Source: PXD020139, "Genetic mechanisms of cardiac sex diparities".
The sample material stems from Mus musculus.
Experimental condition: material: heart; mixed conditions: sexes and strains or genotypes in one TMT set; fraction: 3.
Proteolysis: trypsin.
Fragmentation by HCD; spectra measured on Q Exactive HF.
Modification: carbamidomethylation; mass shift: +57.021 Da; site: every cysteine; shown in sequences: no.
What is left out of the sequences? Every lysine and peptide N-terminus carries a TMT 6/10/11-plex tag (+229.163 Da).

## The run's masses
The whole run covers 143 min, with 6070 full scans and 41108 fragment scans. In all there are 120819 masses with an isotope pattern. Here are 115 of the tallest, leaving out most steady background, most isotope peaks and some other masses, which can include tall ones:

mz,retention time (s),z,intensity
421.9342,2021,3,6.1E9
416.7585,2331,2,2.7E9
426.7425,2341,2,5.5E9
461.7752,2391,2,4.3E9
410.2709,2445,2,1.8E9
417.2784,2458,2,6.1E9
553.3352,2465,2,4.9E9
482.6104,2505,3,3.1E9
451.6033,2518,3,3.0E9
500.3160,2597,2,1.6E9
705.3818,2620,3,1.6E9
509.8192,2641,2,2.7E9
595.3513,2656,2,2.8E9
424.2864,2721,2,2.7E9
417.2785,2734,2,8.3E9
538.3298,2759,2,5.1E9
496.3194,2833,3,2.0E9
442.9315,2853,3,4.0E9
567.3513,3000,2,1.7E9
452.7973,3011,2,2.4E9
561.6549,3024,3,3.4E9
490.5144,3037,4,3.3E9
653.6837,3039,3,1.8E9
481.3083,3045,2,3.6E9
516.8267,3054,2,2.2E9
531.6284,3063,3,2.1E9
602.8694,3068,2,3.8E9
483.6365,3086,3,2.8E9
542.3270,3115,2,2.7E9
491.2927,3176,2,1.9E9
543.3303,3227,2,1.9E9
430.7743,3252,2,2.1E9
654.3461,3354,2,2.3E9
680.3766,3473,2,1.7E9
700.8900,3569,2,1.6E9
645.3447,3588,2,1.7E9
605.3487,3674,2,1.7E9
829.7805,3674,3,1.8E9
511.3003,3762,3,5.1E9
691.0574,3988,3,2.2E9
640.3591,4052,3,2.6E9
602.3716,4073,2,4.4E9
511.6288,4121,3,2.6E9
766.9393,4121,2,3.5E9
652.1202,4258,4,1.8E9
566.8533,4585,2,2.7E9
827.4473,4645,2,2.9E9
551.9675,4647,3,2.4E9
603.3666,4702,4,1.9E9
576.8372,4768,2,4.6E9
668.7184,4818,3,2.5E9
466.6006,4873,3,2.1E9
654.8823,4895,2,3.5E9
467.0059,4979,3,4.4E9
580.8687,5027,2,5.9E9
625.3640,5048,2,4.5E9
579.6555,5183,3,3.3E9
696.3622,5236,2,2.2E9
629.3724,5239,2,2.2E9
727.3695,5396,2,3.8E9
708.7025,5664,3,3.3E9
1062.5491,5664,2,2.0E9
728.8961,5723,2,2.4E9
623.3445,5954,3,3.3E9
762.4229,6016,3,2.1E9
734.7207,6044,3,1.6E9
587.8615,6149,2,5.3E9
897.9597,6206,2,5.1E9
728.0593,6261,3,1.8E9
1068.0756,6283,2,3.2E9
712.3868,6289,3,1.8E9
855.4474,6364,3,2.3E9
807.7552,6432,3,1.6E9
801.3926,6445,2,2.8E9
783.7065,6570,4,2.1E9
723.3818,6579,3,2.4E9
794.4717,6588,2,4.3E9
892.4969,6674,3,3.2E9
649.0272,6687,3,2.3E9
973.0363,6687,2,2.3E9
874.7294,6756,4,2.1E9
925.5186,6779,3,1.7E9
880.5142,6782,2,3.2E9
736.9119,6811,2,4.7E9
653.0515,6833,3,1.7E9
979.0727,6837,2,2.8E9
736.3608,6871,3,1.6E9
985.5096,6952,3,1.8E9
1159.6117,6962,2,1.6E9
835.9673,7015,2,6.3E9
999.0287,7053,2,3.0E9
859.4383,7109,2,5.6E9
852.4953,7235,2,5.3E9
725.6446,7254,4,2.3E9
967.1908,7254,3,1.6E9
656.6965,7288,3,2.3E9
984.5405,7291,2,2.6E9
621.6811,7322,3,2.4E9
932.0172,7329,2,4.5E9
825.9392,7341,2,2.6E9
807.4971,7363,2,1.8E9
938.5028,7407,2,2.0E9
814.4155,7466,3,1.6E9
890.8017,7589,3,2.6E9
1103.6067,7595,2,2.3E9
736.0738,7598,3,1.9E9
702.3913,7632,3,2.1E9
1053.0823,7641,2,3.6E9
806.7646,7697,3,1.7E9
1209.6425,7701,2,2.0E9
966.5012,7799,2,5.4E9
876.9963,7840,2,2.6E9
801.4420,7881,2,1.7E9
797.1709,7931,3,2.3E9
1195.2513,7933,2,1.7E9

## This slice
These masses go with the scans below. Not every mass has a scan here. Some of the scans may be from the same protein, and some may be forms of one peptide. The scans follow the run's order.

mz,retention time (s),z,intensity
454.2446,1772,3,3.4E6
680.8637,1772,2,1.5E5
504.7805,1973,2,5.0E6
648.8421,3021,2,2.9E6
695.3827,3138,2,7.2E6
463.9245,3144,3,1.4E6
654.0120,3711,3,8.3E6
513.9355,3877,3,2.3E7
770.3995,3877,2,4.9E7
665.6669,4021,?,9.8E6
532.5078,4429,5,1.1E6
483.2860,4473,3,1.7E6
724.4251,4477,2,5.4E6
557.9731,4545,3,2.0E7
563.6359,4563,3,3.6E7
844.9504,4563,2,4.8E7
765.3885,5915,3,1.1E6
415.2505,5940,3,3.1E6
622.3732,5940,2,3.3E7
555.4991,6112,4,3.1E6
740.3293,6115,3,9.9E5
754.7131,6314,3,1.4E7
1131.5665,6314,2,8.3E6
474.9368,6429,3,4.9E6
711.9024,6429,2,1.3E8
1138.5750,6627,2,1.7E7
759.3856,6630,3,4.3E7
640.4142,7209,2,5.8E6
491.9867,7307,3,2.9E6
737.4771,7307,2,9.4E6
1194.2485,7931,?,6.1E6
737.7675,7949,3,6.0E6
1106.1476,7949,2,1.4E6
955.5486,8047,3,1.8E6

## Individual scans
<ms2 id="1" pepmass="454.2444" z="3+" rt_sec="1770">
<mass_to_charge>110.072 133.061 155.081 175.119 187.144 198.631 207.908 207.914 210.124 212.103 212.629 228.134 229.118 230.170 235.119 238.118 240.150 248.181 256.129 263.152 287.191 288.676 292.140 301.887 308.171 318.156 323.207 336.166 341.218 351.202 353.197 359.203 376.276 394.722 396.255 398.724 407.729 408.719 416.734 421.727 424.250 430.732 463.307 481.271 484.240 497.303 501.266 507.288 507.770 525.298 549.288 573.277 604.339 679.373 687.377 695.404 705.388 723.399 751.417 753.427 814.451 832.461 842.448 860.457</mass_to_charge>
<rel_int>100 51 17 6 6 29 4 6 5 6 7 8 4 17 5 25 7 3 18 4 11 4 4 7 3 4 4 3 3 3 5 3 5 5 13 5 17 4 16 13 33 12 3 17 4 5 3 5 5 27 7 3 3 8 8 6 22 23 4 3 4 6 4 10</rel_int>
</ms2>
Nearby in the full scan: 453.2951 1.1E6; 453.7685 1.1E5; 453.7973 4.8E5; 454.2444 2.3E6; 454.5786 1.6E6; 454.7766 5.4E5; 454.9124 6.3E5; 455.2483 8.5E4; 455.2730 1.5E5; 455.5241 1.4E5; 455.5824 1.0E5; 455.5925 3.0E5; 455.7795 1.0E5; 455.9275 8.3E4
What it could be:
#1 GHTPTHPGTLN (confidence 99%)
Protein: Basement membrane-specific heparan sulfate proteoglycan core protein (Hspg2, Q05793)
Peak assignments: 133.061: y1, 501.266: y5, 287.191: b1, 424.250: b2, 212.629: b2++, 525.298: b3, 263.152: b3++, 723.399: b5, 860.457: b6, 430.732: b6++, 507.770: b8++, 228.134: y2-H2O, 229.118: y2-NH3, 484.240: y5-NH3, 507.288: b3-H2O, 604.339: b4-H2O, 705.388: b5-H2O, 353.197: b5-H2O++, 842.448: b6-H2O, 421.727: b6-H2O++, 549.288: b9-H2O++, 396.255: a2, 497.303: a3, 695.404: a5, 832.461: a6, 155.081: PG internal, 235.119: HP internal, 238.118: PGT-H2O internal, 256.129: PGT internal, 292.140: HPG internal, 318.156: HTP-H2O internal, 336.166: HTP internal, 110.072: immonium H, 230.170: cleaved tag

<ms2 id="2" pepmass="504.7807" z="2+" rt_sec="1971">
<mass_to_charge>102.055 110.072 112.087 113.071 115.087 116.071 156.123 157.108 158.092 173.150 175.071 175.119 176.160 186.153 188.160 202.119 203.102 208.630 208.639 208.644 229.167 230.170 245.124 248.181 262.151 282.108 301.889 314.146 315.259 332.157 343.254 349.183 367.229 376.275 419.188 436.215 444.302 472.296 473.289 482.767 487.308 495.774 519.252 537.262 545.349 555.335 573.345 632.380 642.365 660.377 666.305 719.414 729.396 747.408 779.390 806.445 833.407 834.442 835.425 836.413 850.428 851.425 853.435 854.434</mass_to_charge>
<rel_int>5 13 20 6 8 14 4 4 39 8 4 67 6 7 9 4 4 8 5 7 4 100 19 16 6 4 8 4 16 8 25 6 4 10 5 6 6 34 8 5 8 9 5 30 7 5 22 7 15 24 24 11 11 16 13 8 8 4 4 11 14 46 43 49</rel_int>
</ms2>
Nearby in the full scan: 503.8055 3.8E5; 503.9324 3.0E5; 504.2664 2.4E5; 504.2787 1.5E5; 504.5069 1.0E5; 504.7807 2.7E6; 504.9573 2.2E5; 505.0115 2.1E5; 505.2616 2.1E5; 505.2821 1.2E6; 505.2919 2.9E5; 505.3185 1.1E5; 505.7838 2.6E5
What it could be:
#1 IETSSSR (confidence 99%)
Protein: Basement membrane-specific heparan sulfate proteoglycan core protein (Hspg2, Q05793)
Peak assignments: 175.119: y1, 262.151: y2, 349.183: y3, 436.215: y4, 537.262: y5, 666.305: y6, 343.254: b1, 472.296: b2, 573.345: b3, 660.377: b4, 747.408: b5, 834.442: b6, 157.108: y1-H2O, 158.092: y1-NH3, 245.124: y2-NH3, 332.157: y3-NH3, 419.188: y4-NH3, 519.252: y5-H2O, 555.335: b3-H2O, 642.365: b4-H2O, 729.396: b5-H2O, 315.259: a1, 444.302: a2, 545.349: a3, 632.380: a4, 719.414: a5, 806.445: a6, 495.774: precursor-H2O++, 175.071: SS internal, 102.055: immonium E, 112.087: immonium R-NH3, 230.170: cleaved tag

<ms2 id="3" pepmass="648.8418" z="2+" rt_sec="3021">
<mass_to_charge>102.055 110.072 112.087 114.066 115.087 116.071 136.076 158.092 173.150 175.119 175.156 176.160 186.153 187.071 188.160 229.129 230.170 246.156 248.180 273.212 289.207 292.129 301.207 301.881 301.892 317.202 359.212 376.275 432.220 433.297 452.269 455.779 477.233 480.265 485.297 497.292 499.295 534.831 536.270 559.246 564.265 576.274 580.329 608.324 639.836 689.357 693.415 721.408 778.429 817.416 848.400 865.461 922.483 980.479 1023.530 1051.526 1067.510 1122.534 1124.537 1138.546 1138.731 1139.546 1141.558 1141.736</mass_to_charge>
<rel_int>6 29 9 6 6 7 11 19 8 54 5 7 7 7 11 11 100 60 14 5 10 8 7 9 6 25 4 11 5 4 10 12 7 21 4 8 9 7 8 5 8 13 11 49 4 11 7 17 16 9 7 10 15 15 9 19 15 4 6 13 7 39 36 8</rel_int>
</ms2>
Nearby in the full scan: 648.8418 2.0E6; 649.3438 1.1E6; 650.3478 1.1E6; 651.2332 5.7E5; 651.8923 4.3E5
What it could be:
#1 SYQLGSGEAR (confidence 99%)
Protein: Basement membrane-specific heparan sulfate proteoglycan core protein (Hspg2, Q05793)
Peak assignments: 175.119: y1, 246.156: y2, 432.220: y4, 576.274: y6, 689.357: y7, 817.416: y8, 980.479: y9, 317.202: b1, 480.265: b2, 608.324: b3, 721.408: b4, 778.429: b5, 865.461: b6, 922.483: b7, 1051.526: b8, 158.092: y1-NH3, 229.129: y2-NH3, 559.246: y6-NH3, 289.207: a1, 452.269: a2, 580.329: a3, 693.415: a4, 1023.530: a8, 639.836: precursor-H2O++, 187.071: GE internal, 292.129: YQ internal, 102.055: immonium E, 112.087: immonium R-NH3, 136.076: immonium Y, 230.170: cleaved tag

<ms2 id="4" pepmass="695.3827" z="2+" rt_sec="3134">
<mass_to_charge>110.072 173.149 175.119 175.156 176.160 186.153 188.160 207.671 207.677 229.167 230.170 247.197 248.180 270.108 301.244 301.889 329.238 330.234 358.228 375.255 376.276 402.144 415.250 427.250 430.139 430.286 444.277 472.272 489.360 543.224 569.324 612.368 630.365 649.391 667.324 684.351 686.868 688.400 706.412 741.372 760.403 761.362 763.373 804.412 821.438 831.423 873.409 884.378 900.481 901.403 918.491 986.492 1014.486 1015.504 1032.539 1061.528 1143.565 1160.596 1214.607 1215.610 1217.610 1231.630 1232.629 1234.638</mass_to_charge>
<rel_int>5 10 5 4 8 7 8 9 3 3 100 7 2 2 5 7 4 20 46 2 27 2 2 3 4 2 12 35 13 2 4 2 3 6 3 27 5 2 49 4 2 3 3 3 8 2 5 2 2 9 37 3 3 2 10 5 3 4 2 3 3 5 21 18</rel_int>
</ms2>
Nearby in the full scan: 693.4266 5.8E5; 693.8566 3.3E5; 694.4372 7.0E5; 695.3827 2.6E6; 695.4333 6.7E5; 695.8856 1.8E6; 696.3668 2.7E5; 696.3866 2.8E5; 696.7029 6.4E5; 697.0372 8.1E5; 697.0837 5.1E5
What it could be:
#1 QNPDGCLK (confidence 99%)
Protein: Basement membrane-specific heparan sulfate proteoglycan core protein (Hspg2, Q05793)
Peak assignments: 376.276: y1, 489.360: y2, 649.391: y3, 706.412: y4, 821.438: y5, 918.491: y6, 1032.539: y7, 358.228: b1, 472.272: b2, 569.324: b3, 684.351: b4, 741.372: b5, 901.403: b6, 1014.486: b7, 688.400: y4-H2O, 804.412: y5-NH3, 900.481: y6-H2O, 1015.504: y7-NH3, 667.324: b4-NH3, 884.378: b6-NH3, 330.234: a1, 444.277: a2, 873.409: a6, 986.492: a7, 686.868: precursor-NH3++, 270.108: PDG internal, 430.139: PDGC internal, 543.224: PDGCL internal, 230.170: cleaved tag

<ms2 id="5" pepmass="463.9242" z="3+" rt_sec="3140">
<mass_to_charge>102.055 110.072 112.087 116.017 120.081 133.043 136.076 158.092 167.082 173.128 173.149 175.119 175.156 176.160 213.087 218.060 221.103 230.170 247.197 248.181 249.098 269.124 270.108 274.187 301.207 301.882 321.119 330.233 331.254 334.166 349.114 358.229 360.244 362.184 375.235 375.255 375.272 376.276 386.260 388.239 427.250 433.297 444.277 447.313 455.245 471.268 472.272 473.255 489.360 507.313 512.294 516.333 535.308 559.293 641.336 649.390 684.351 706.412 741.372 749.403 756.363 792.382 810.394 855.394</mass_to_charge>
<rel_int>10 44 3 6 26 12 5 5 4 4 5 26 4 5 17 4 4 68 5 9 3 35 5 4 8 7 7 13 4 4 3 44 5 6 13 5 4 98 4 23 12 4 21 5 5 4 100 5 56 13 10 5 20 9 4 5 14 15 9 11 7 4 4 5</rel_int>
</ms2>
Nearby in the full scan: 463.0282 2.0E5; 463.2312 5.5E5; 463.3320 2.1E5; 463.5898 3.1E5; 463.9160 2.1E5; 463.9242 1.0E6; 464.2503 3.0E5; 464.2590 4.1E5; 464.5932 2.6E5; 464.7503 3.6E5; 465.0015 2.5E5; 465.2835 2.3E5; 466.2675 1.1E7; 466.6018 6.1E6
The same neutral mass as scan 4, in a different charge state and at about the same time. Shared peaks include scan 4's b1, b2, b4, b5, y1, y2, y3 and y4.
What it could be:
#1 QNPDGCLK (confidence 99%)
Protein: Basement membrane-specific heparan sulfate proteoglycan core protein (Hspg2, Q05793)
Peak assignments: 376.276: y1, 489.360: y2, 649.390: y3, 706.412: y4, 358.229: b1, 472.272: b2, 684.351: b4, 741.372: b5, 455.245: b2-NH3, 330.233: a1, 444.277: a2, 213.087: PD internal, 218.060: GC internal, 270.108: PDG internal, 133.043: immonium C(cam), 230.170: cleaved tag

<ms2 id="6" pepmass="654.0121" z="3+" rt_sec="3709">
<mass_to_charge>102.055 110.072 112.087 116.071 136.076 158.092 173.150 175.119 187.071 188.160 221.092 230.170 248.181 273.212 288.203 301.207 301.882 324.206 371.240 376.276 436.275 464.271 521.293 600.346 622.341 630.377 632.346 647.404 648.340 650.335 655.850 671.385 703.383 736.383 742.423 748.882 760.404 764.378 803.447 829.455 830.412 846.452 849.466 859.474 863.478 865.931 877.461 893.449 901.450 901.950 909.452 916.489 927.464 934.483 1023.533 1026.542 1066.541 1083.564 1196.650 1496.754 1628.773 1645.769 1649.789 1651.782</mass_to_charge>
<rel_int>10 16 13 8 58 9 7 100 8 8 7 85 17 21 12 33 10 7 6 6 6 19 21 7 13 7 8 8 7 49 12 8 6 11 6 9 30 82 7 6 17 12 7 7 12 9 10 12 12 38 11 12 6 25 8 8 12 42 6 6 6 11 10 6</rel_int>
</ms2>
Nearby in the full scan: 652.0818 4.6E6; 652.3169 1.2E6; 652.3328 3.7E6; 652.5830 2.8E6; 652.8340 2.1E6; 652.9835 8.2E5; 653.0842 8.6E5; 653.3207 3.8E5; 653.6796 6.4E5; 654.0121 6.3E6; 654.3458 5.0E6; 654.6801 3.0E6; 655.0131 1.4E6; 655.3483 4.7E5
What it could be:
#1 AYGENIGYSEKDR (confidence 99%)
Protein: Sodium/potassium-transporting ATPase subunit beta-1 (Atp1b1, P14094)
Peak assignments: 175.119: y1, 647.404: y3, 324.206: y3++, 863.478: y5, 1026.542: y6, 1083.564: y7, 1196.650: y8, 655.850: y9++, 1496.754: y11, 748.882: y11++, 830.412: y12++, 301.207: b1, 464.271: b2, 521.293: b3, 650.335: b4, 764.378: b5, 877.461: b6, 934.483: b7, 893.449: b12++, 158.092: y1-NH3, 630.377: y3-NH3, 846.452: y5-NH3, 1066.541: y7-NH3, 273.212: a1, 436.275: a2, 622.341: a4, 736.383: a5, 849.466: a6, 648.340: precursor-NH3+++, 187.071: GE internal, 221.092: YG internal, 102.055: immonium E, 112.087: immonium R-NH3, 136.076: immonium Y, 230.170: cleaved tag

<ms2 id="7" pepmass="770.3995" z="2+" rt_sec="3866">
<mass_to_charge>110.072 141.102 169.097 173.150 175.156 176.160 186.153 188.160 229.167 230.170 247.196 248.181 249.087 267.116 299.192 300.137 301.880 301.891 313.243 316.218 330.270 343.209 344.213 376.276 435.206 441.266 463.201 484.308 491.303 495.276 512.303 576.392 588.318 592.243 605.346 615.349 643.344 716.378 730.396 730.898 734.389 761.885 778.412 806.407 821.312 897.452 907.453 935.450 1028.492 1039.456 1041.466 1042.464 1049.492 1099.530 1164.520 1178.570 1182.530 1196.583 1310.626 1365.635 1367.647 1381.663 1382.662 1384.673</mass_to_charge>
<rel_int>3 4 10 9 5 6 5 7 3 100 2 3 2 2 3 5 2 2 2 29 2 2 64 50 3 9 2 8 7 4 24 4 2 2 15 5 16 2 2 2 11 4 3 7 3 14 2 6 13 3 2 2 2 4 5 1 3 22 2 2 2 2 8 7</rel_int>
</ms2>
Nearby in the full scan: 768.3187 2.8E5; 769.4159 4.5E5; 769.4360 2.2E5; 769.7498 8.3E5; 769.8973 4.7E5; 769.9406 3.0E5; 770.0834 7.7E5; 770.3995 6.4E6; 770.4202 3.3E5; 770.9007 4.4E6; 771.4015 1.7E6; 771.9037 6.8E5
What it could be:
#1 NPAMYENDK (confidence 99%)
Protein: Cytochrome b-c1 complex subunit 8 (Uqcrq, Q9CQ69)
Peak assignments: 376.276: y1, 491.303: y2, 605.346: y3, 734.389: y4, 897.452: y5, 1028.492: y6, 1099.530: y7, 1196.583: y8, 344.213: b1, 441.266: b2, 512.303: b3, 643.344: b4, 806.407: b5, 935.450: b6, 1049.492: b7, 1164.520: b8, 588.318: y3-NH3, 716.378: y4-H2O, 1178.570: y8-H2O, 495.276: b3-NH3, 316.218: a1, 484.308: a3, 615.349: a4, 778.412: a5, 907.453: a6, 761.885: precursor-NH3++, 141.102: PA-CO internal, 169.097: PA internal, 300.137: PAM internal, 463.201: PAMY internal, 592.243: PAMYE internal, 230.170: cleaved tag

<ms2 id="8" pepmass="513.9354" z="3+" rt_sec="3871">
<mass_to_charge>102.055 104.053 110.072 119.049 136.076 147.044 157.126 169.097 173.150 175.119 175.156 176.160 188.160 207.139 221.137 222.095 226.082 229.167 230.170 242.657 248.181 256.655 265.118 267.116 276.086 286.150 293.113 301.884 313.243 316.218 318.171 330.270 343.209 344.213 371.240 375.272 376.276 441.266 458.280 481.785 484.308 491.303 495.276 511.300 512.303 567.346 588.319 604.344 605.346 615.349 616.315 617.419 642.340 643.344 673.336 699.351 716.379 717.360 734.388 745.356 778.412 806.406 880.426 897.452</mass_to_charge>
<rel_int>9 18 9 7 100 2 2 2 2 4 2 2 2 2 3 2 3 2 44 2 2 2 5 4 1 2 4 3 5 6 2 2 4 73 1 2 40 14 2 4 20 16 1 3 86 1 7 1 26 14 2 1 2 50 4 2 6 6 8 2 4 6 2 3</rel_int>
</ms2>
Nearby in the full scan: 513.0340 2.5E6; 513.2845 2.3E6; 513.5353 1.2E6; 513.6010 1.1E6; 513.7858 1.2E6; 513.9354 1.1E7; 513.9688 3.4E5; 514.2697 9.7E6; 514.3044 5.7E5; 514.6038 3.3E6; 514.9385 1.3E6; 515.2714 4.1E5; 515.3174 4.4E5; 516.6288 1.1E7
The same neutral mass as scan 7, at another charge and at about the same time. Shared peaks include that scan's b3, b4, b5, y1, y2, y3, y4 and y5.
What it could be:
#1 NPAMYENDK (confidence 99%)
Protein: Cytochrome b-c1 complex subunit 8 (Uqcrq, Q9CQ69)
Peak assignments: 376.276: y1, 491.303: y2, 605.346: y3, 734.388: y4, 897.452: y5, 344.213: b1, 441.266: b2, 512.303: b3, 643.344: b4, 806.406: b5, 588.319: y3-NH3, 716.379: y4-H2O, 717.360: y4-NH3, 880.426: y5-NH3, 495.276: b3-NH3, 316.218: a1, 484.308: a3, 615.349: a4, 778.412: a5, 169.097: PA internal, 265.118: YE-CO internal, 293.113: YE internal, 102.055: immonium E, 104.053: immonium M, 136.076: immonium Y, 230.170: cleaved tag

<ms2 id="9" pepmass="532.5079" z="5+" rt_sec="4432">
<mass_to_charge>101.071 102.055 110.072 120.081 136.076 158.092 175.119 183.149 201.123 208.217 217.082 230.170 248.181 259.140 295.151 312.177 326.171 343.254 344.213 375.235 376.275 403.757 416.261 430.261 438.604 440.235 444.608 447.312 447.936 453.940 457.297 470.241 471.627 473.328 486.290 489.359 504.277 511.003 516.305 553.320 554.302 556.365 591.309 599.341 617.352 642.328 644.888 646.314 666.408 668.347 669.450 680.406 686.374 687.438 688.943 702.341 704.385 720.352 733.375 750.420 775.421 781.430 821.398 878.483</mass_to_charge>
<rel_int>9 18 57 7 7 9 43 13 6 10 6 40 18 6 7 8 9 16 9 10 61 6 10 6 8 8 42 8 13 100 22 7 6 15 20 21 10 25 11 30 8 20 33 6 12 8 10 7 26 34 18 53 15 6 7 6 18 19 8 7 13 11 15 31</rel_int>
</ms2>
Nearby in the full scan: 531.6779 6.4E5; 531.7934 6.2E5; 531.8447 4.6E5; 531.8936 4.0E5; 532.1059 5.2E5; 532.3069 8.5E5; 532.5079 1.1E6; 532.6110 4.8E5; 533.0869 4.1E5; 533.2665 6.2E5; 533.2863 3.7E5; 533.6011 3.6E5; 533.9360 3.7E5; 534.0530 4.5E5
What it could be:
#1 NLVLHTARPGAPPPQPLDLQHR via the M+2 peak (confidence 99%)
Protein: Basement membrane-specific heparan sulfate proteoglycan core protein (Hspg2, Q05793)
Peak assignments: 175.119: y1, 312.177: y2, 440.235: y3, 553.320: y4, 668.347: y5, 781.430: y6, 878.483: y7, 344.213: b1, 457.297: b2, 556.365: b3, 669.450: b4, 403.757: b5++, 644.888: b10++, 430.261: b10+++, 680.406: b11++, 453.940: b11+++, 486.290: b12+++, 158.092: y1-NH3, 295.151: y2-NH3, 326.171: PLD internal, 101.071: immonium Q, 110.072: immonium H, 230.170: cleaved tag

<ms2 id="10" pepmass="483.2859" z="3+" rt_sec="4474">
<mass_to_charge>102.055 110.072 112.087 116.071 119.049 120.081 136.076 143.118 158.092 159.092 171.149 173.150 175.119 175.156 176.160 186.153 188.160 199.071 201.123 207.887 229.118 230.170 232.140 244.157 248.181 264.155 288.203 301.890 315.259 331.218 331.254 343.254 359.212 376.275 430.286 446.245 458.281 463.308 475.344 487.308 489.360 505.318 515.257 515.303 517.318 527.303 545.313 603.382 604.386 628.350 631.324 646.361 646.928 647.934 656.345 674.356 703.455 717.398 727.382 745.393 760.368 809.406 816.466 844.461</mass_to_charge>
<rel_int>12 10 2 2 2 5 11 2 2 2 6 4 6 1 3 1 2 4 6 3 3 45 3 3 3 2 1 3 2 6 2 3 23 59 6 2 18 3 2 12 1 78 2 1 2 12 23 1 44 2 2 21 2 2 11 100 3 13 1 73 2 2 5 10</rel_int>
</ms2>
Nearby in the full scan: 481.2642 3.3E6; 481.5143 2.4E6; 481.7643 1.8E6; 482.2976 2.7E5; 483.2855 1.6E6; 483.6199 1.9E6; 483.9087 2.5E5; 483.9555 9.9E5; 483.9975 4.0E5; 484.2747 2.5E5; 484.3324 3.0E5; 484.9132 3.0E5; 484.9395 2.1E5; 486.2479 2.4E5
What it could be:
#1 EVSEAVVEK (confidence 99%)
Protein: Basement membrane-specific heparan sulfate proteoglycan core protein (Hspg2, Q05793)
Peak assignments: 376.275: y1, 505.318: y2, 604.386: y3, 703.455: y4, 359.212: b1, 458.281: b2, 545.313: b3, 674.356: b4, 745.393: b5, 844.461: b6, 487.308: y2-H2O, 244.157: y2-H2O++, 527.303: b3-H2O, 656.345: b4-H2O, 727.382: b5-H2O, 331.218: a1, 430.286: a2, 517.318: a3, 646.361: a4, 717.398: a5, 816.466: a6, 201.123: VE-CO internal, 229.118: VE internal, 102.055: immonium E, 230.170: cleaved tag

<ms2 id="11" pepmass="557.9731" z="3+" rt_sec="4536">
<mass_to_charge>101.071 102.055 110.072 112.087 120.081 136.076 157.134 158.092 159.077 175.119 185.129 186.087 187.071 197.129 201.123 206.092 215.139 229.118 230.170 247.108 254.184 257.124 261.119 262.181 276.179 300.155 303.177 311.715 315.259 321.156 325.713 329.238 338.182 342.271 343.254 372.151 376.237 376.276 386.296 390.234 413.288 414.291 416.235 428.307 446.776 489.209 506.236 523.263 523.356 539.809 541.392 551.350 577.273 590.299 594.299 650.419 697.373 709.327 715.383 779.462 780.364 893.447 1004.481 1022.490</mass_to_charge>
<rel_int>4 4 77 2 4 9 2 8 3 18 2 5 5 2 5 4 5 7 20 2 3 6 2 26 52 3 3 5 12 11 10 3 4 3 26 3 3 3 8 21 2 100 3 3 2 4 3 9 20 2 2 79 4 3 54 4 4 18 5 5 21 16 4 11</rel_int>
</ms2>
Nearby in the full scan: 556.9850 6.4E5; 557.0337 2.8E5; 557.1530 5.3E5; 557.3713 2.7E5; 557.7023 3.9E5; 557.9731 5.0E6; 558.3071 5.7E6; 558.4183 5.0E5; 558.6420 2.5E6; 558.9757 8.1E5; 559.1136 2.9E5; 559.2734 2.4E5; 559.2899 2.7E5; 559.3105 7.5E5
What it could be:
#1 IAHVELADAGQYR (confidence 99%)
Protein: Basement membrane-specific heparan sulfate proteoglycan core protein (Hspg2, Q05793)
Peak assignments: 175.119: y1, 338.182: y2, 523.263: y4, 594.299: y5, 709.327: y6, 780.364: y7, 893.447: y8, 1022.490: y9, 343.254: b1, 414.291: b2, 551.350: b3, 276.179: b3++, 650.419: b4, 325.713: b4++, 779.462: b5, 390.234: b5++, 446.776: b6++, 539.809: b8++, 158.092: y1-NH3, 321.156: y2-NH3, 506.236: y4-NH3, 577.273: y5-NH3, 1004.481: y9-H2O, 315.259: a1, 386.296: a2, 523.356: a3, 157.134: LA-CO internal, 159.077: AD-CO internal, 185.129: LA internal, 186.087: GQ internal, 187.071: AD internal, 201.123: VE-CO internal, 229.118: VE internal, 257.124: AGQ internal, 300.155: LAD internal, 372.151: DAGQ internal, 101.071: immonium Q, 102.055: immonium E, 110.072: immonium H, 112.087: immonium R-NH3, 136.076: immonium Y, 230.170: cleaved tag

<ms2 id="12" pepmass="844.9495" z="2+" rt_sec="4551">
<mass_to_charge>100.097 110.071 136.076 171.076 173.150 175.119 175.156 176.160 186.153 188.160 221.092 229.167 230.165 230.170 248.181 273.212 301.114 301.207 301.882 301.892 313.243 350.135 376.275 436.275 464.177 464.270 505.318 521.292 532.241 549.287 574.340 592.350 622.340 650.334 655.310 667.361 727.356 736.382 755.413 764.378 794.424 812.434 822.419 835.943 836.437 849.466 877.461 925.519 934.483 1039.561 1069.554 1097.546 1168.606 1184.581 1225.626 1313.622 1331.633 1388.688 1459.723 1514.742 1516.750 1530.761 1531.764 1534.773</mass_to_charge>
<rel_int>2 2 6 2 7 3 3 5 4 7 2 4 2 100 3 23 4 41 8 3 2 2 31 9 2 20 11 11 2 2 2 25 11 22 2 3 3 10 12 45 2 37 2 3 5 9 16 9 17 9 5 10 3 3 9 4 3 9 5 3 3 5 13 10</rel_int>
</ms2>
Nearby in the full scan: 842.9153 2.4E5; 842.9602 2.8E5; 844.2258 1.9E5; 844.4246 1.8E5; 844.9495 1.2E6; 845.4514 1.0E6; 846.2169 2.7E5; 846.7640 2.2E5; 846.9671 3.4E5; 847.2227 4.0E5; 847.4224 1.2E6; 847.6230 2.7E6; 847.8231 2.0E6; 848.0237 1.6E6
Compared with scan 6, the neutral mass is about 271.13 Da lighter. Recurring here: that scan's b1, b2, b3, b4, b5, b6 and b7. Shifted by that mass: scan 6's y3 to 376.275 (y1 here), y5 to 592.350 (y3 here), y6 to 755.413 (y4 here), y7 to 812.434 (y5 here), y8 to 925.519 (y6 here).
What it could be:
#1 AYGENIGYSEK (confidence 99%)
Protein: Sodium/potassium-transporting ATPase subunit beta-1 (Atp1b1, P14094)
Peak assignments: 376.275: y1, 505.318: y2, 592.350: y3, 755.413: y4, 812.434: y5, 925.519: y6, 1039.561: y7, 1168.606: y8, 1225.626: y9, 1388.688: y10, 301.207: b1, 464.270: b2, 521.292: b3, 650.334: b4, 764.378: b5, 877.461: b6, 934.483: b7, 1097.546: b8, 1184.581: b9, 1313.622: b10, 574.340: y3-H2O, 794.424: y5-H2O, 273.212: a1, 436.275: a2, 622.340: a4, 736.382: a5, 849.466: a6, 1069.554: a8, 835.943: precursor-H2O++, 836.437: precursor-NH3++, 221.092: YG internal, 301.114: GEN internal, 350.135: YGE internal, 464.177: YGEN internal, 136.076: immonium Y, 230.170: cleaved tag

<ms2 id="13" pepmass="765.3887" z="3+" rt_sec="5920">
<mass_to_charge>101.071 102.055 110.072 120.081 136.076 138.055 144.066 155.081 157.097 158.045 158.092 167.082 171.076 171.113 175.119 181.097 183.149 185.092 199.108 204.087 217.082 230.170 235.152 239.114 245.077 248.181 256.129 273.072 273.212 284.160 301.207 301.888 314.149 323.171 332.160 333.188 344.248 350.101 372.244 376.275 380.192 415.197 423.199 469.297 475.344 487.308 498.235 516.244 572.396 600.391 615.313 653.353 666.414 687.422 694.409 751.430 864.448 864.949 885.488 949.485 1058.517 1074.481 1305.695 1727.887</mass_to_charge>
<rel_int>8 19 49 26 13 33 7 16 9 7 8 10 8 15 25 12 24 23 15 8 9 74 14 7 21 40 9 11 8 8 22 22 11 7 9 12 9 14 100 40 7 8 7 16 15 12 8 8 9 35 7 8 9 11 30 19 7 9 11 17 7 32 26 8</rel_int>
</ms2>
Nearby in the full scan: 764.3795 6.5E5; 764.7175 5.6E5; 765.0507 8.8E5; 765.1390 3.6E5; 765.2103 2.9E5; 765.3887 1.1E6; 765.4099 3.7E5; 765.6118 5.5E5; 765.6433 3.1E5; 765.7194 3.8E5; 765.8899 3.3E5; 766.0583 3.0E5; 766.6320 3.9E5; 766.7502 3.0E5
What it could be:
#1 LSGISM[Oxidation]DVAVPENTGQDSAR via the M+2 peak (confidence 75%)
Protein: Basement membrane-specific heparan sulfate proteoglycan core protein (Hspg2, Q05793), if the peptide is right
Peak assignments: 175.119: y1, 333.188: y3, 1074.481: y10, 487.308: b3, 600.391: b4, 687.422: b5, 949.485: b7, 158.092: y1-NH3, 469.297: b3-H2O, 885.488: b7-CH4SO, 572.396: a4, 101.071: immonium Q, 102.055: immonium E, 230.170: cleaved tag

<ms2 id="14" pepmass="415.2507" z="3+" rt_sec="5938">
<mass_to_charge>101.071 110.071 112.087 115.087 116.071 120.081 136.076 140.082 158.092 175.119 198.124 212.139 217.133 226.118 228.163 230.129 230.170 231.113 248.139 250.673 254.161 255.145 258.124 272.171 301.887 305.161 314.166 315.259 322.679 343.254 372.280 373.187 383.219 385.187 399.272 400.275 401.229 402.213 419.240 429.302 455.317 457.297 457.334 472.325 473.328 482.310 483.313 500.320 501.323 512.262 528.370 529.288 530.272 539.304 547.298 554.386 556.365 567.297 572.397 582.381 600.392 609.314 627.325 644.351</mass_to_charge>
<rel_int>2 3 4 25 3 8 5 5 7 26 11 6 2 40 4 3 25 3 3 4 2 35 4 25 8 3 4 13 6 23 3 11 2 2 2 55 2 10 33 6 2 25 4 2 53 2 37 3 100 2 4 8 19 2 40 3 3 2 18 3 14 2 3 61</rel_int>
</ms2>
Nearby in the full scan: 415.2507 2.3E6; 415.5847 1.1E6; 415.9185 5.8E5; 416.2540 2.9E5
What it could be:
#1 LGTVPQFPR (confidence 99%)
Protein: Basement membrane-specific heparan sulfate proteoglycan core protein (Hspg2, Q05793)
Peak assignments: 175.119: y1, 272.171: y2, 419.240: y3, 547.298: y4, 644.351: y5, 322.679: y5++, 343.254: b1, 400.275: b2, 501.323: b3, 600.392: b4, 158.092: y1-NH3, 254.161: y2-H2O, 255.145: y2-NH3, 401.229: y3-H2O, 402.213: y3-NH3, 529.288: y4-H2O, 530.272: y4-NH3, 627.325: y5-NH3, 314.166: y5-NH3++, 483.313: b3-H2O, 582.381: b4-H2O, 315.259: a1, 372.280: a2, 473.328: a3, 572.397: a4, 198.124: PQ-CO internal, 226.118: PQ internal, 373.187: PQF internal, 101.071: immonium Q, 112.087: immonium R-NH3, 120.081: immonium F, 230.170: cleaved tag

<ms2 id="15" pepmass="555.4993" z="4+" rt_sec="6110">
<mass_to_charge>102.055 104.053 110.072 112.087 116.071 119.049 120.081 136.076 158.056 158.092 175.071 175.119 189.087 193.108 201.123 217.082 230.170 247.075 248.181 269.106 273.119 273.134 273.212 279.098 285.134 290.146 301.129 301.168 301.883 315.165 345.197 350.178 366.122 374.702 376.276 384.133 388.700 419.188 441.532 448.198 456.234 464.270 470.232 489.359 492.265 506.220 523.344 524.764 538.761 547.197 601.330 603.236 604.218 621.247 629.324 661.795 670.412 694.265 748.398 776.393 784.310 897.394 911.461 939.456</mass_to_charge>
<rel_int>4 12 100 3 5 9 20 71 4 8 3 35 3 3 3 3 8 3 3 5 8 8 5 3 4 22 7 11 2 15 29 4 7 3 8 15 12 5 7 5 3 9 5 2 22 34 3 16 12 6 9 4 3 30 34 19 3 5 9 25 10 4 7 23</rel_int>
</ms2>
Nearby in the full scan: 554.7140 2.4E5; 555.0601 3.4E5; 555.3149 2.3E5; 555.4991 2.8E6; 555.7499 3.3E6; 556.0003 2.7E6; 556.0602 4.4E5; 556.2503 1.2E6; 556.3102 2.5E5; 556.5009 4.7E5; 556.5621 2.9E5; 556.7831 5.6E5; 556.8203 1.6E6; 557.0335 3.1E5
What it could be:
#1 DFHFYHMDLYDSEDR (confidence 99%)
Protein: Fibronectin type III and SPRY domain-containing protein 2 (Fsd2, Q8BZ52)
Peak assignments: 175.119: y1, 290.146: y2, 419.188: y3, 506.220: y4, 621.247: y5, 784.310: y6, 897.394: y7, 345.197: b1, 492.265: b2, 629.324: b3, 315.165: b3++, 776.393: b4, 388.700: b4++, 939.456: b5, 470.232: b5++, 538.761: b6++, 661.795: b8++, 441.532: b8+++, 158.092: y1-NH3, 273.119: y2-NH3, 603.236: y5-H2O, 604.218: y5-NH3, 464.270: a2, 601.330: a3, 748.398: a4, 911.461: a5, 189.087: SE-CO internal, 217.082: SE internal, 247.075: MD internal, 269.106: HM internal, 273.134: YH-CO internal, 279.098: YD internal, 285.134: FH internal, 301.129: YH internal, 384.133: HMD internal, 448.198: HFY internal, 547.197: YHMD internal, 102.055: immonium E, 104.053: immonium M, 110.072: immonium H, 112.087: immonium R-NH3, 120.081: immonium F, 136.076: immonium Y, 230.170: cleaved tag

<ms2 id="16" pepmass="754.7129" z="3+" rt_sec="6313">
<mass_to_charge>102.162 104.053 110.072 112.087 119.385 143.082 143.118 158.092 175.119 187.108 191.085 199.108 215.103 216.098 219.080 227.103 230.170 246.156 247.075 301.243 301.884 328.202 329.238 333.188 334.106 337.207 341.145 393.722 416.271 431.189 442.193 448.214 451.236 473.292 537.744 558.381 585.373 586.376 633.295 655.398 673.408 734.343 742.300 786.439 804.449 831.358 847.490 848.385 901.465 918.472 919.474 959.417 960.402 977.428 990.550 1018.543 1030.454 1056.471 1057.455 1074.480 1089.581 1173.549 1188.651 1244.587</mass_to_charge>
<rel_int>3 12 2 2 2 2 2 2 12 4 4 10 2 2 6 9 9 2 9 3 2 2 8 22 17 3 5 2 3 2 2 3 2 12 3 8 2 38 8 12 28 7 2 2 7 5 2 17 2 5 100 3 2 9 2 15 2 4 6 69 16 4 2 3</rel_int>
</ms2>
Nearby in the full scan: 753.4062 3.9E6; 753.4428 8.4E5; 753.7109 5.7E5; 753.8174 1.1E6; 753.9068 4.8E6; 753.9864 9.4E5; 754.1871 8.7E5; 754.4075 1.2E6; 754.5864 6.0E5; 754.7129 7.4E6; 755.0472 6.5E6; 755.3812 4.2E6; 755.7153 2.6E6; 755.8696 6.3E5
What it could be:
#1 VSGISMDVAVPENTGQDSAR (confidence 99%)
Protein: a variant or close relative of Basement membrane-specific heparan sulfate proteoglycan core protein (Hspg2, Q05793)
Peak assignments: 175.119: y1, 246.156: y2, 333.188: y3, 448.214: y4, 633.295: y6, 734.343: y7, 848.385: y8, 977.428: y9, 1074.480: y10, 537.744: y10++, 1173.549: y11, 1244.587: y12, 329.238: b1, 416.271: b2, 473.292: b3, 586.376: b4, 673.408: b5, 804.449: b6, 919.474: b7, 1018.543: b8, 1089.581: b9, 1188.651: b10, 158.092: y1-NH3, 431.189: y4-NH3, 216.098: y4-NH3++, 831.358: y8-NH3, 959.417: y9-H2O, 960.402: y9-NH3, 1056.471: y10-H2O, 1057.455: y10-NH3, 655.398: b5-H2O, 786.439: b6-H2O, 901.465: b7-H2O, 301.243: a1, 558.381: a4, 990.550: a8, 187.108: DV-CO internal, 191.085: SM-CO internal, 199.108: PE-CO internal, 215.103: DV internal, 219.080: SM internal, 227.103: PE internal, 247.075: MD internal, 334.106: SMD internal, 341.145: PEN internal, 442.193: PENT internal, 104.053: immonium M, 112.087: immonium R-NH3, 230.170: cleaved tag

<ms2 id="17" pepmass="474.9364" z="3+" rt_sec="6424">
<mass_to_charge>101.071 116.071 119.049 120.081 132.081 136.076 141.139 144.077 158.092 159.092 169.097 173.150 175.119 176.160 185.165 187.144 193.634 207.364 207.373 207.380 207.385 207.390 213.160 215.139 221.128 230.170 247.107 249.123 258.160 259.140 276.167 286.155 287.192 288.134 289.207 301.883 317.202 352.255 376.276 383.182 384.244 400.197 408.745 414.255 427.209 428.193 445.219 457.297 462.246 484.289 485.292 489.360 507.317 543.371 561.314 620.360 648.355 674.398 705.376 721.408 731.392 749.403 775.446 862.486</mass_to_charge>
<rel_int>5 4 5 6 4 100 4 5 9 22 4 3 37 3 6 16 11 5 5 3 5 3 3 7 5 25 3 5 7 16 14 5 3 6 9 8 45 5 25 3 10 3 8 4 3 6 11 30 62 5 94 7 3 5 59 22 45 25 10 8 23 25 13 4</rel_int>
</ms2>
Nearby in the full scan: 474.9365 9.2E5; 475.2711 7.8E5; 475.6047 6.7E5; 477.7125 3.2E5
What it could be:
#1 SPAYTLVWTR (confidence 99%)
Protein: Basement membrane-specific heparan sulfate proteoglycan core protein (Hspg2, Q05793)
Peak assignments: 175.119: y1, 276.167: y2, 462.246: y3, 561.314: y4, 674.398: y5, 775.446: y6, 317.202: b1, 414.255: b2, 485.292: b3, 648.355: b4, 749.403: b5, 862.486: b6, 158.092: y1-NH3, 259.140: y2-NH3, 445.219: y3-NH3, 731.392: b5-H2O, 289.207: a1, 457.297: a3, 620.360: a4, 721.408: a5, 169.097: PA internal, 185.165: LV-CO internal, 187.144: TL-CO internal, 213.160: LV internal, 215.139: TL internal, 258.160: VW-CO internal, 286.155: VW internal, 288.134: WT internal, 136.076: immonium Y, 159.092: immonium W, 230.170: cleaved tag

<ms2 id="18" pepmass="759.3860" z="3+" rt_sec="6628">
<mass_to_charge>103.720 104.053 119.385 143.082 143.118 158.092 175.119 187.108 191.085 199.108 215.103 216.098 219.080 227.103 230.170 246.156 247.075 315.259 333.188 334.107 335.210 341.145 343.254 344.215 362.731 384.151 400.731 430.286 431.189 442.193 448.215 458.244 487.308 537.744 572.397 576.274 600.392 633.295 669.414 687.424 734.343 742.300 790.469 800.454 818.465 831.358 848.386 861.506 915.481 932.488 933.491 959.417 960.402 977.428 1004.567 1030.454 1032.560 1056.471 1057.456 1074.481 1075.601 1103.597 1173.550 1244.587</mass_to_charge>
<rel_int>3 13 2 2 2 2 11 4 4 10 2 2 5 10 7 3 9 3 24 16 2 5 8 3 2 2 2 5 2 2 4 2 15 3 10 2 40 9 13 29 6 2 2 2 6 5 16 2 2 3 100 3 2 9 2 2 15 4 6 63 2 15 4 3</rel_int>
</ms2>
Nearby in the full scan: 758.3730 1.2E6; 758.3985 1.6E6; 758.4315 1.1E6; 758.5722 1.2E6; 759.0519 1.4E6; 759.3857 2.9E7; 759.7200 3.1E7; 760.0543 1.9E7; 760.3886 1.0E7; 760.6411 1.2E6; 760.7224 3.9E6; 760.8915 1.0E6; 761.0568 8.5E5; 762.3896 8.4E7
What it could be:
#1 LSGISMDVAVPENTGQDSAR (confidence 99%)
Protein: Basement membrane-specific heparan sulfate proteoglycan core protein (Hspg2, Q05793)
Peak assignments: 175.119: y1, 246.156: y2, 333.188: y3, 448.215: y4, 576.274: y5, 633.295: y6, 734.343: y7, 848.386: y8, 977.428: y9, 1074.481: y10, 537.744: y10++, 1173.550: y11, 1244.587: y12, 343.254: b1, 430.286: b2, 487.308: b3, 600.392: b4, 687.424: b5, 818.465: b6, 933.491: b7, 1032.560: b8, 1103.597: b9, 158.092: y1-NH3, 431.189: y4-NH3, 216.098: y4-NH3++, 831.358: y8-NH3, 959.417: y9-H2O, 960.402: y9-NH3, 1056.471: y10-H2O, 1057.456: y10-NH3, 669.414: b5-H2O, 800.454: b6-H2O, 915.481: b7-H2O, 315.259: a1, 572.397: a4, 790.469: a6, 1004.567: a8, 1075.601: a9, 187.108: DV-CO internal, 191.085: SM-CO internal, 199.108: PE-CO internal, 215.103: DV internal, 219.080: SM internal, 227.103: PE internal, 247.075: MD internal, 334.107: SMD internal, 341.145: PEN internal, 442.193: PENT internal, 104.053: immonium M, 230.170: cleaved tag

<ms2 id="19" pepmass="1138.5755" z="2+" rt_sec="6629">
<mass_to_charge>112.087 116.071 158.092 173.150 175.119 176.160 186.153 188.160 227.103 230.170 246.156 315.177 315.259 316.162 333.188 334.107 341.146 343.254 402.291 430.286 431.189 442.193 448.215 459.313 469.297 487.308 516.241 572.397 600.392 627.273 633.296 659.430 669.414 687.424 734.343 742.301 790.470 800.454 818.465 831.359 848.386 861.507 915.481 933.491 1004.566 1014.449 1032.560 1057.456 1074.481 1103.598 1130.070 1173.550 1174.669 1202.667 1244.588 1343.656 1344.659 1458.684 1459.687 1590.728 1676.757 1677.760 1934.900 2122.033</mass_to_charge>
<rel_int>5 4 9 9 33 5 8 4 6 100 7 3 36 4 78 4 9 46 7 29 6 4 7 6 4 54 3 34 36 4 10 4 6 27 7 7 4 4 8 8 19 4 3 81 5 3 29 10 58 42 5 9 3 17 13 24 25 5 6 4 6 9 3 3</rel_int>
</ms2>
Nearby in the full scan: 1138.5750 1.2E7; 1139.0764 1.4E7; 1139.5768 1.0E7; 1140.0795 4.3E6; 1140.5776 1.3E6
Same neutral mass as scan 18, in a different charge state and at about the same time. Shared peaks include that scan's y3, y4, y6, y7, y8, y10, y11 and y12.
What it could be:
#1 LSGISMDVAVPENTGQDSAR (confidence 99%)
Protein: Basement membrane-specific heparan sulfate proteoglycan core protein (Hspg2, Q05793)
Peak assignments: 175.119: y1, 246.156: y2, 333.188: y3, 448.215: y4, 633.296: y6, 734.343: y7, 848.386: y8, 1074.481: y10, 1173.550: y11, 1244.588: y12, 1343.656: y13, 1458.684: y14, 1676.757: y16, 343.254: b1, 430.286: b2, 487.308: b3, 600.392: b4, 687.424: b5, 818.465: b6, 933.491: b7, 1032.560: b8, 1103.598: b9, 1202.667: b10, 158.092: y1-NH3, 315.177: y3-H2O, 316.162: y3-NH3, 431.189: y4-NH3, 831.359: y8-NH3, 1057.456: y10-NH3, 469.297: b3-H2O, 669.414: b5-H2O, 800.454: b6-H2O, 915.481: b7-H2O, 315.259: a1, 402.291: a2, 459.313: a3, 572.397: a4, 659.430: a5, 790.470: a6, 1004.566: a8, 1174.669: a10, 1130.070: precursor-NH3++, 227.103: PE internal, 334.107: SMD internal, 341.146: PEN internal, 442.193: PENT internal, 627.273: PENTGQ internal, 112.087: immonium R-NH3, 230.170: cleaved tag, 1344.659: y13 iso1, 1459.687: y14 iso1, 1677.760: y16 iso1

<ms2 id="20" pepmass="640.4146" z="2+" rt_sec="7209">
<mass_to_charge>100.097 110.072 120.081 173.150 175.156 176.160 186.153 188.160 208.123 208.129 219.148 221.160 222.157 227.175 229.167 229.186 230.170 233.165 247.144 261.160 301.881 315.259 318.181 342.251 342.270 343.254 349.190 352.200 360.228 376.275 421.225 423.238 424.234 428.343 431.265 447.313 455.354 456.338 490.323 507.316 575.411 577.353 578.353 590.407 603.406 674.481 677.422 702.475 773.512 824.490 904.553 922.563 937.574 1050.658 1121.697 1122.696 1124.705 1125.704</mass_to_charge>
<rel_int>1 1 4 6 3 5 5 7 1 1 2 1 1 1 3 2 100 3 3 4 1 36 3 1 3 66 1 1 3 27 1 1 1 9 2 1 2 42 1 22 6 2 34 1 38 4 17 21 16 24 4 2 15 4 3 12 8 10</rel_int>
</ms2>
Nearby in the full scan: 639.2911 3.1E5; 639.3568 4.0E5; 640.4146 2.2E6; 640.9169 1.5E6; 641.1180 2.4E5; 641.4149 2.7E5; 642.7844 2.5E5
What it could be:
#1 LIFVAMK (confidence 99%)
Protein: Trimeric intracellular cation channel type A (Tmem38a, Q3TMP8)
Peak assignments: 376.275: y1, 507.316: y2, 578.353: y3, 677.422: y4, 824.490: y5, 937.574: y6, 343.254: b1, 456.338: b2, 603.406: b3, 702.475: b4, 773.512: b5, 904.553: b6, 315.259: a1, 428.343: a2, 575.411: a3, 674.481: a4, 219.148: FV-CO internal, 233.165: IF-CO internal, 247.144: FV internal, 261.160: IF internal, 318.181: FVA internal, 360.228: IFV internal, 431.265: IFVA internal, 120.081: immonium F, 230.170: cleaved tag

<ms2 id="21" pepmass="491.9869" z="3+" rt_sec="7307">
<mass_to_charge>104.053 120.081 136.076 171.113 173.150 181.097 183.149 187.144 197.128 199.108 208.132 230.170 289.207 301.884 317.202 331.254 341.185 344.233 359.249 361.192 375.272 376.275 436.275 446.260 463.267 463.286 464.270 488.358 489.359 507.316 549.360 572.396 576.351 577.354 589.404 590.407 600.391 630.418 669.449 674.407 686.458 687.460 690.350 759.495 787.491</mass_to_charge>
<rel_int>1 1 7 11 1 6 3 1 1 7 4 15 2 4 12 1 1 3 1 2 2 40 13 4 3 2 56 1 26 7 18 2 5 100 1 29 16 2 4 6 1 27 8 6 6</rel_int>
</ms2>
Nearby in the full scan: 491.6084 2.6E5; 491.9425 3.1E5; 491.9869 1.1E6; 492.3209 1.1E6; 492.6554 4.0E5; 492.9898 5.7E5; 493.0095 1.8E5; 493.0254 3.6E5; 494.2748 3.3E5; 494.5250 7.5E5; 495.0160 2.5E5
What it could be:
#1 SFLPLPTIK (confidence 99%)
Protein: Basement membrane-specific heparan sulfate proteoglycan core protein (Hspg2, Q05793)
Peak assignments: 376.275: y1, 489.359: y2, 590.407: y3, 687.460: y4, 344.233: y4++, 317.202: b1, 464.270: b2, 577.354: b3, 674.407: b4, 787.491: b5, 359.249: y1-NH3, 572.396: y3-H2O, 669.449: y4-H2O, 446.260: b2-H2O, 289.207: a1, 436.275: a2, 549.360: a3, 759.495: a5, 171.113: PT-CO internal, 181.097: PT-H2O internal, 199.108: PT internal, 120.081: immonium F, 230.170: cleaved tag

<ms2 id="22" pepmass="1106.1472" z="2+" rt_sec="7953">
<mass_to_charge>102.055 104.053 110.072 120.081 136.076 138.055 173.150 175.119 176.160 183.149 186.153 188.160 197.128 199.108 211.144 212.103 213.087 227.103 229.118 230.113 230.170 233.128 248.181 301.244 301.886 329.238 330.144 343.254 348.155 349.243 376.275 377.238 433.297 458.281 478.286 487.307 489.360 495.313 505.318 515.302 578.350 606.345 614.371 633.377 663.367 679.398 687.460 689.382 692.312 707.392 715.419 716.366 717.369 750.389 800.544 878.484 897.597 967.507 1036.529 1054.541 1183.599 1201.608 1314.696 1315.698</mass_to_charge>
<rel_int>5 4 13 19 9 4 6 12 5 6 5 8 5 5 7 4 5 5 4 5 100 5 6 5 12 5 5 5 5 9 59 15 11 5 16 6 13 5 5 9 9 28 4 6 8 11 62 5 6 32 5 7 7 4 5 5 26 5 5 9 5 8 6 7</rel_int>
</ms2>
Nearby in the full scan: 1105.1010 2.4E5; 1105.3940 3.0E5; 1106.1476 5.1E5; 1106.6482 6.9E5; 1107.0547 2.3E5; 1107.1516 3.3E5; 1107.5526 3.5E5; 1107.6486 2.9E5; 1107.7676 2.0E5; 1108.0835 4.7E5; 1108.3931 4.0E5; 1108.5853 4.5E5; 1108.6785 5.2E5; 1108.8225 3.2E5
Compared with scan 21, the neutral mass is about 737.34 Da heavier. Recurring here: scan 21's y1, y2 and y4. Moved by the same mass: that scan's b1 to 1054.541 (b7 here), b2 to 1201.608 (b8 here), b3 to 1314.696 (b9 here).
What it could be:
#1 FTQTPYSFLPLPTIK (confidence 99%)
Protein: Basement membrane-specific heparan sulfate proteoglycan core protein (Hspg2, Q05793)
Peak assignments: 376.275: y1, 489.360: y2, 687.460: y4, 800.544: y5, 897.597: y6, 377.238: b1, 478.286: b2, 606.345: b3, 707.392: b4, 967.507: b6, 1054.541: b7, 1201.608: b8, 1314.696: b9, 689.382: b4-H2O, 1036.529: b7-H2O, 1183.599: b8-H2O, 349.243: a1, 578.350: a3, 679.398: a4, 183.149: LP-CO internal, 199.108: TP internal, 211.144: LP internal, 212.103: TQ-H2O internal, 230.113: TQ internal, 330.144: PYS-H2O internal, 348.155: PYS internal, 120.081: immonium F, 136.076: immonium Y, 230.170: cleaved tag, 1315.698: b9 iso1

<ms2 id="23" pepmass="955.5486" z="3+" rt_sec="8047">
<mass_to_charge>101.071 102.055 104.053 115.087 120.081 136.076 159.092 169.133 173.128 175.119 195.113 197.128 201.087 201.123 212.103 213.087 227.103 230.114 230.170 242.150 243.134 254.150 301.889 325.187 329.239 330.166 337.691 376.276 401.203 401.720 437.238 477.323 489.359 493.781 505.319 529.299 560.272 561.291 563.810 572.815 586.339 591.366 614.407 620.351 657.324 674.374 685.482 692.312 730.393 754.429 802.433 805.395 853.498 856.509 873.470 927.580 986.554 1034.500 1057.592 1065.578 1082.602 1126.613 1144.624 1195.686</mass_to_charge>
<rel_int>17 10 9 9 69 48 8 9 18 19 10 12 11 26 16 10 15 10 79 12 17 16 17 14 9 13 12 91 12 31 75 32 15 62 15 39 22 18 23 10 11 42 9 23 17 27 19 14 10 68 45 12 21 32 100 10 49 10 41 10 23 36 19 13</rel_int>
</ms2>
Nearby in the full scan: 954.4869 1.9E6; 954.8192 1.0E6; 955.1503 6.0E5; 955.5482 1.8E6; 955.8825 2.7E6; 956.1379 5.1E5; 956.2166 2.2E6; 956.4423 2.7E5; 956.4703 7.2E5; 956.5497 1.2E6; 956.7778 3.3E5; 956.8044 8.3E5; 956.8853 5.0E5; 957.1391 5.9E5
What it could be:
#1 AEMLQALASLEAVLLQTVYNTK (confidence 99%)
Protein: Basement membrane-specific heparan sulfate proteoglycan core protein (Hspg2, Q05793)
Peak assignments: 376.276: y1, 477.323: y2, 591.366: y3, 754.429: y4, 853.498: y5, 1082.602: y7, 1195.686: y8, 561.291: b3, 674.374: b4, 802.433: b5, 873.470: b6, 986.554: b7, 1057.592: b8, 1144.624: b9, 1065.578: y7-NH3, 1126.613: b9-H2O, 173.128: SL-CO internal, 201.087: EA internal, 201.123: SL internal, 212.103: QT-H2O internal, 230.114: QT internal, 242.150: LQ internal, 243.134: LE internal, 330.166: SLE internal, 401.203: ASLE internal, 101.071: immonium Q, 102.055: immonium E, 104.053: immonium M, 136.076: immonium Y, 230.170: cleaved tag

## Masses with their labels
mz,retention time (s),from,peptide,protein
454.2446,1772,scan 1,GHTPTHPGTLN,Hspg2
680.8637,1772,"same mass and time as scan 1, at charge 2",GHTPTHPGTLN,Hspg2
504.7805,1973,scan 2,IETSSSR,Hspg2
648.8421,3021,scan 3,SYQLGSGEAR,Hspg2
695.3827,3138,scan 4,QNPDGCLK,Hspg2
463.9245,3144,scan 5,QNPDGCLK,Hspg2
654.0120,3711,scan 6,AYGENIGYSEKDR,Atp1b1
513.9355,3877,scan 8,NPAMYENDK,Uqcrq
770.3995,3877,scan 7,NPAMYENDK,Uqcrq
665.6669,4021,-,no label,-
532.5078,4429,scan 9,NLVLHTARPGAPPPQPLDLQHR via the M+2 peak,Hspg2
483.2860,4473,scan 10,EVSEAVVEK,Hspg2
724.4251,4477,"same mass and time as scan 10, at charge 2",EVSEAVVEK,Hspg2
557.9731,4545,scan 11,IAHVELADAGQYR,Hspg2
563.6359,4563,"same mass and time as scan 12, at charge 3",AYGENIGYSEK,Atp1b1
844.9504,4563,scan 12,AYGENIGYSEK,Atp1b1
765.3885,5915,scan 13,LSGISM[Oxidation]DVAVPENTGQDSAR via the M+2 peak (uncertain),"Hspg2, if the peptide is right"
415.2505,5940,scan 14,LGTVPQFPR,Hspg2
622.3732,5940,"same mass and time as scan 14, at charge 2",LGTVPQFPR,Hspg2
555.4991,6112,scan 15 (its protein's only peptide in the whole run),DFHFYHMDLYDSEDR,Fsd2 (rests on one peptide)
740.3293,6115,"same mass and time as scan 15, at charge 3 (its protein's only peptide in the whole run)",DFHFYHMDLYDSEDR,Fsd2 (rests on one peptide)
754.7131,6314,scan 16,VSGISMDVAVPENTGQDSAR,a variant or close relative of Hspg2
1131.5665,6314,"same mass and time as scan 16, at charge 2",VSGISMDVAVPENTGQDSAR,a variant or close relative of Hspg2
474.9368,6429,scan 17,SPAYTLVWTR,Hspg2
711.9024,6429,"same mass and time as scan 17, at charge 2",SPAYTLVWTR,Hspg2
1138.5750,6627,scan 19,LSGISMDVAVPENTGQDSAR,Hspg2
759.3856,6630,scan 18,LSGISMDVAVPENTGQDSAR,Hspg2
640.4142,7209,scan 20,LIFVAMK,Tmem38a
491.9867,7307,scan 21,SFLPLPTIK,Hspg2
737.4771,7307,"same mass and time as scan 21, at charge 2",SFLPLPTIK,Hspg2
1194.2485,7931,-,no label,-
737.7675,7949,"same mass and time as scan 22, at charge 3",FTQTPYSFLPLPTIK,Hspg2
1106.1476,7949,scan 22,FTQTPYSFLPLPTIK,Hspg2
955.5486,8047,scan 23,AEMLQALASLEAVLLQTVYNTK,Hspg2

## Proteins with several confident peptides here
- Scans 1, 2, 3, 4, 5, 9, 10, 11, 14, 16, 17, 18, 19, 21, 22 and 23: 14 peptides of Basement membrane-specific heparan sulfate proteoglycan core protein (Hspg2, Q05793) or of its close relatives. Scan 13 may belong here too.
- Scans 6 and 12: 2 peptides of Sodium/potassium-transporting ATPase subunit beta-1 (Atp1b1, P14094). These scans cover residues 279-291 of its 304 residues.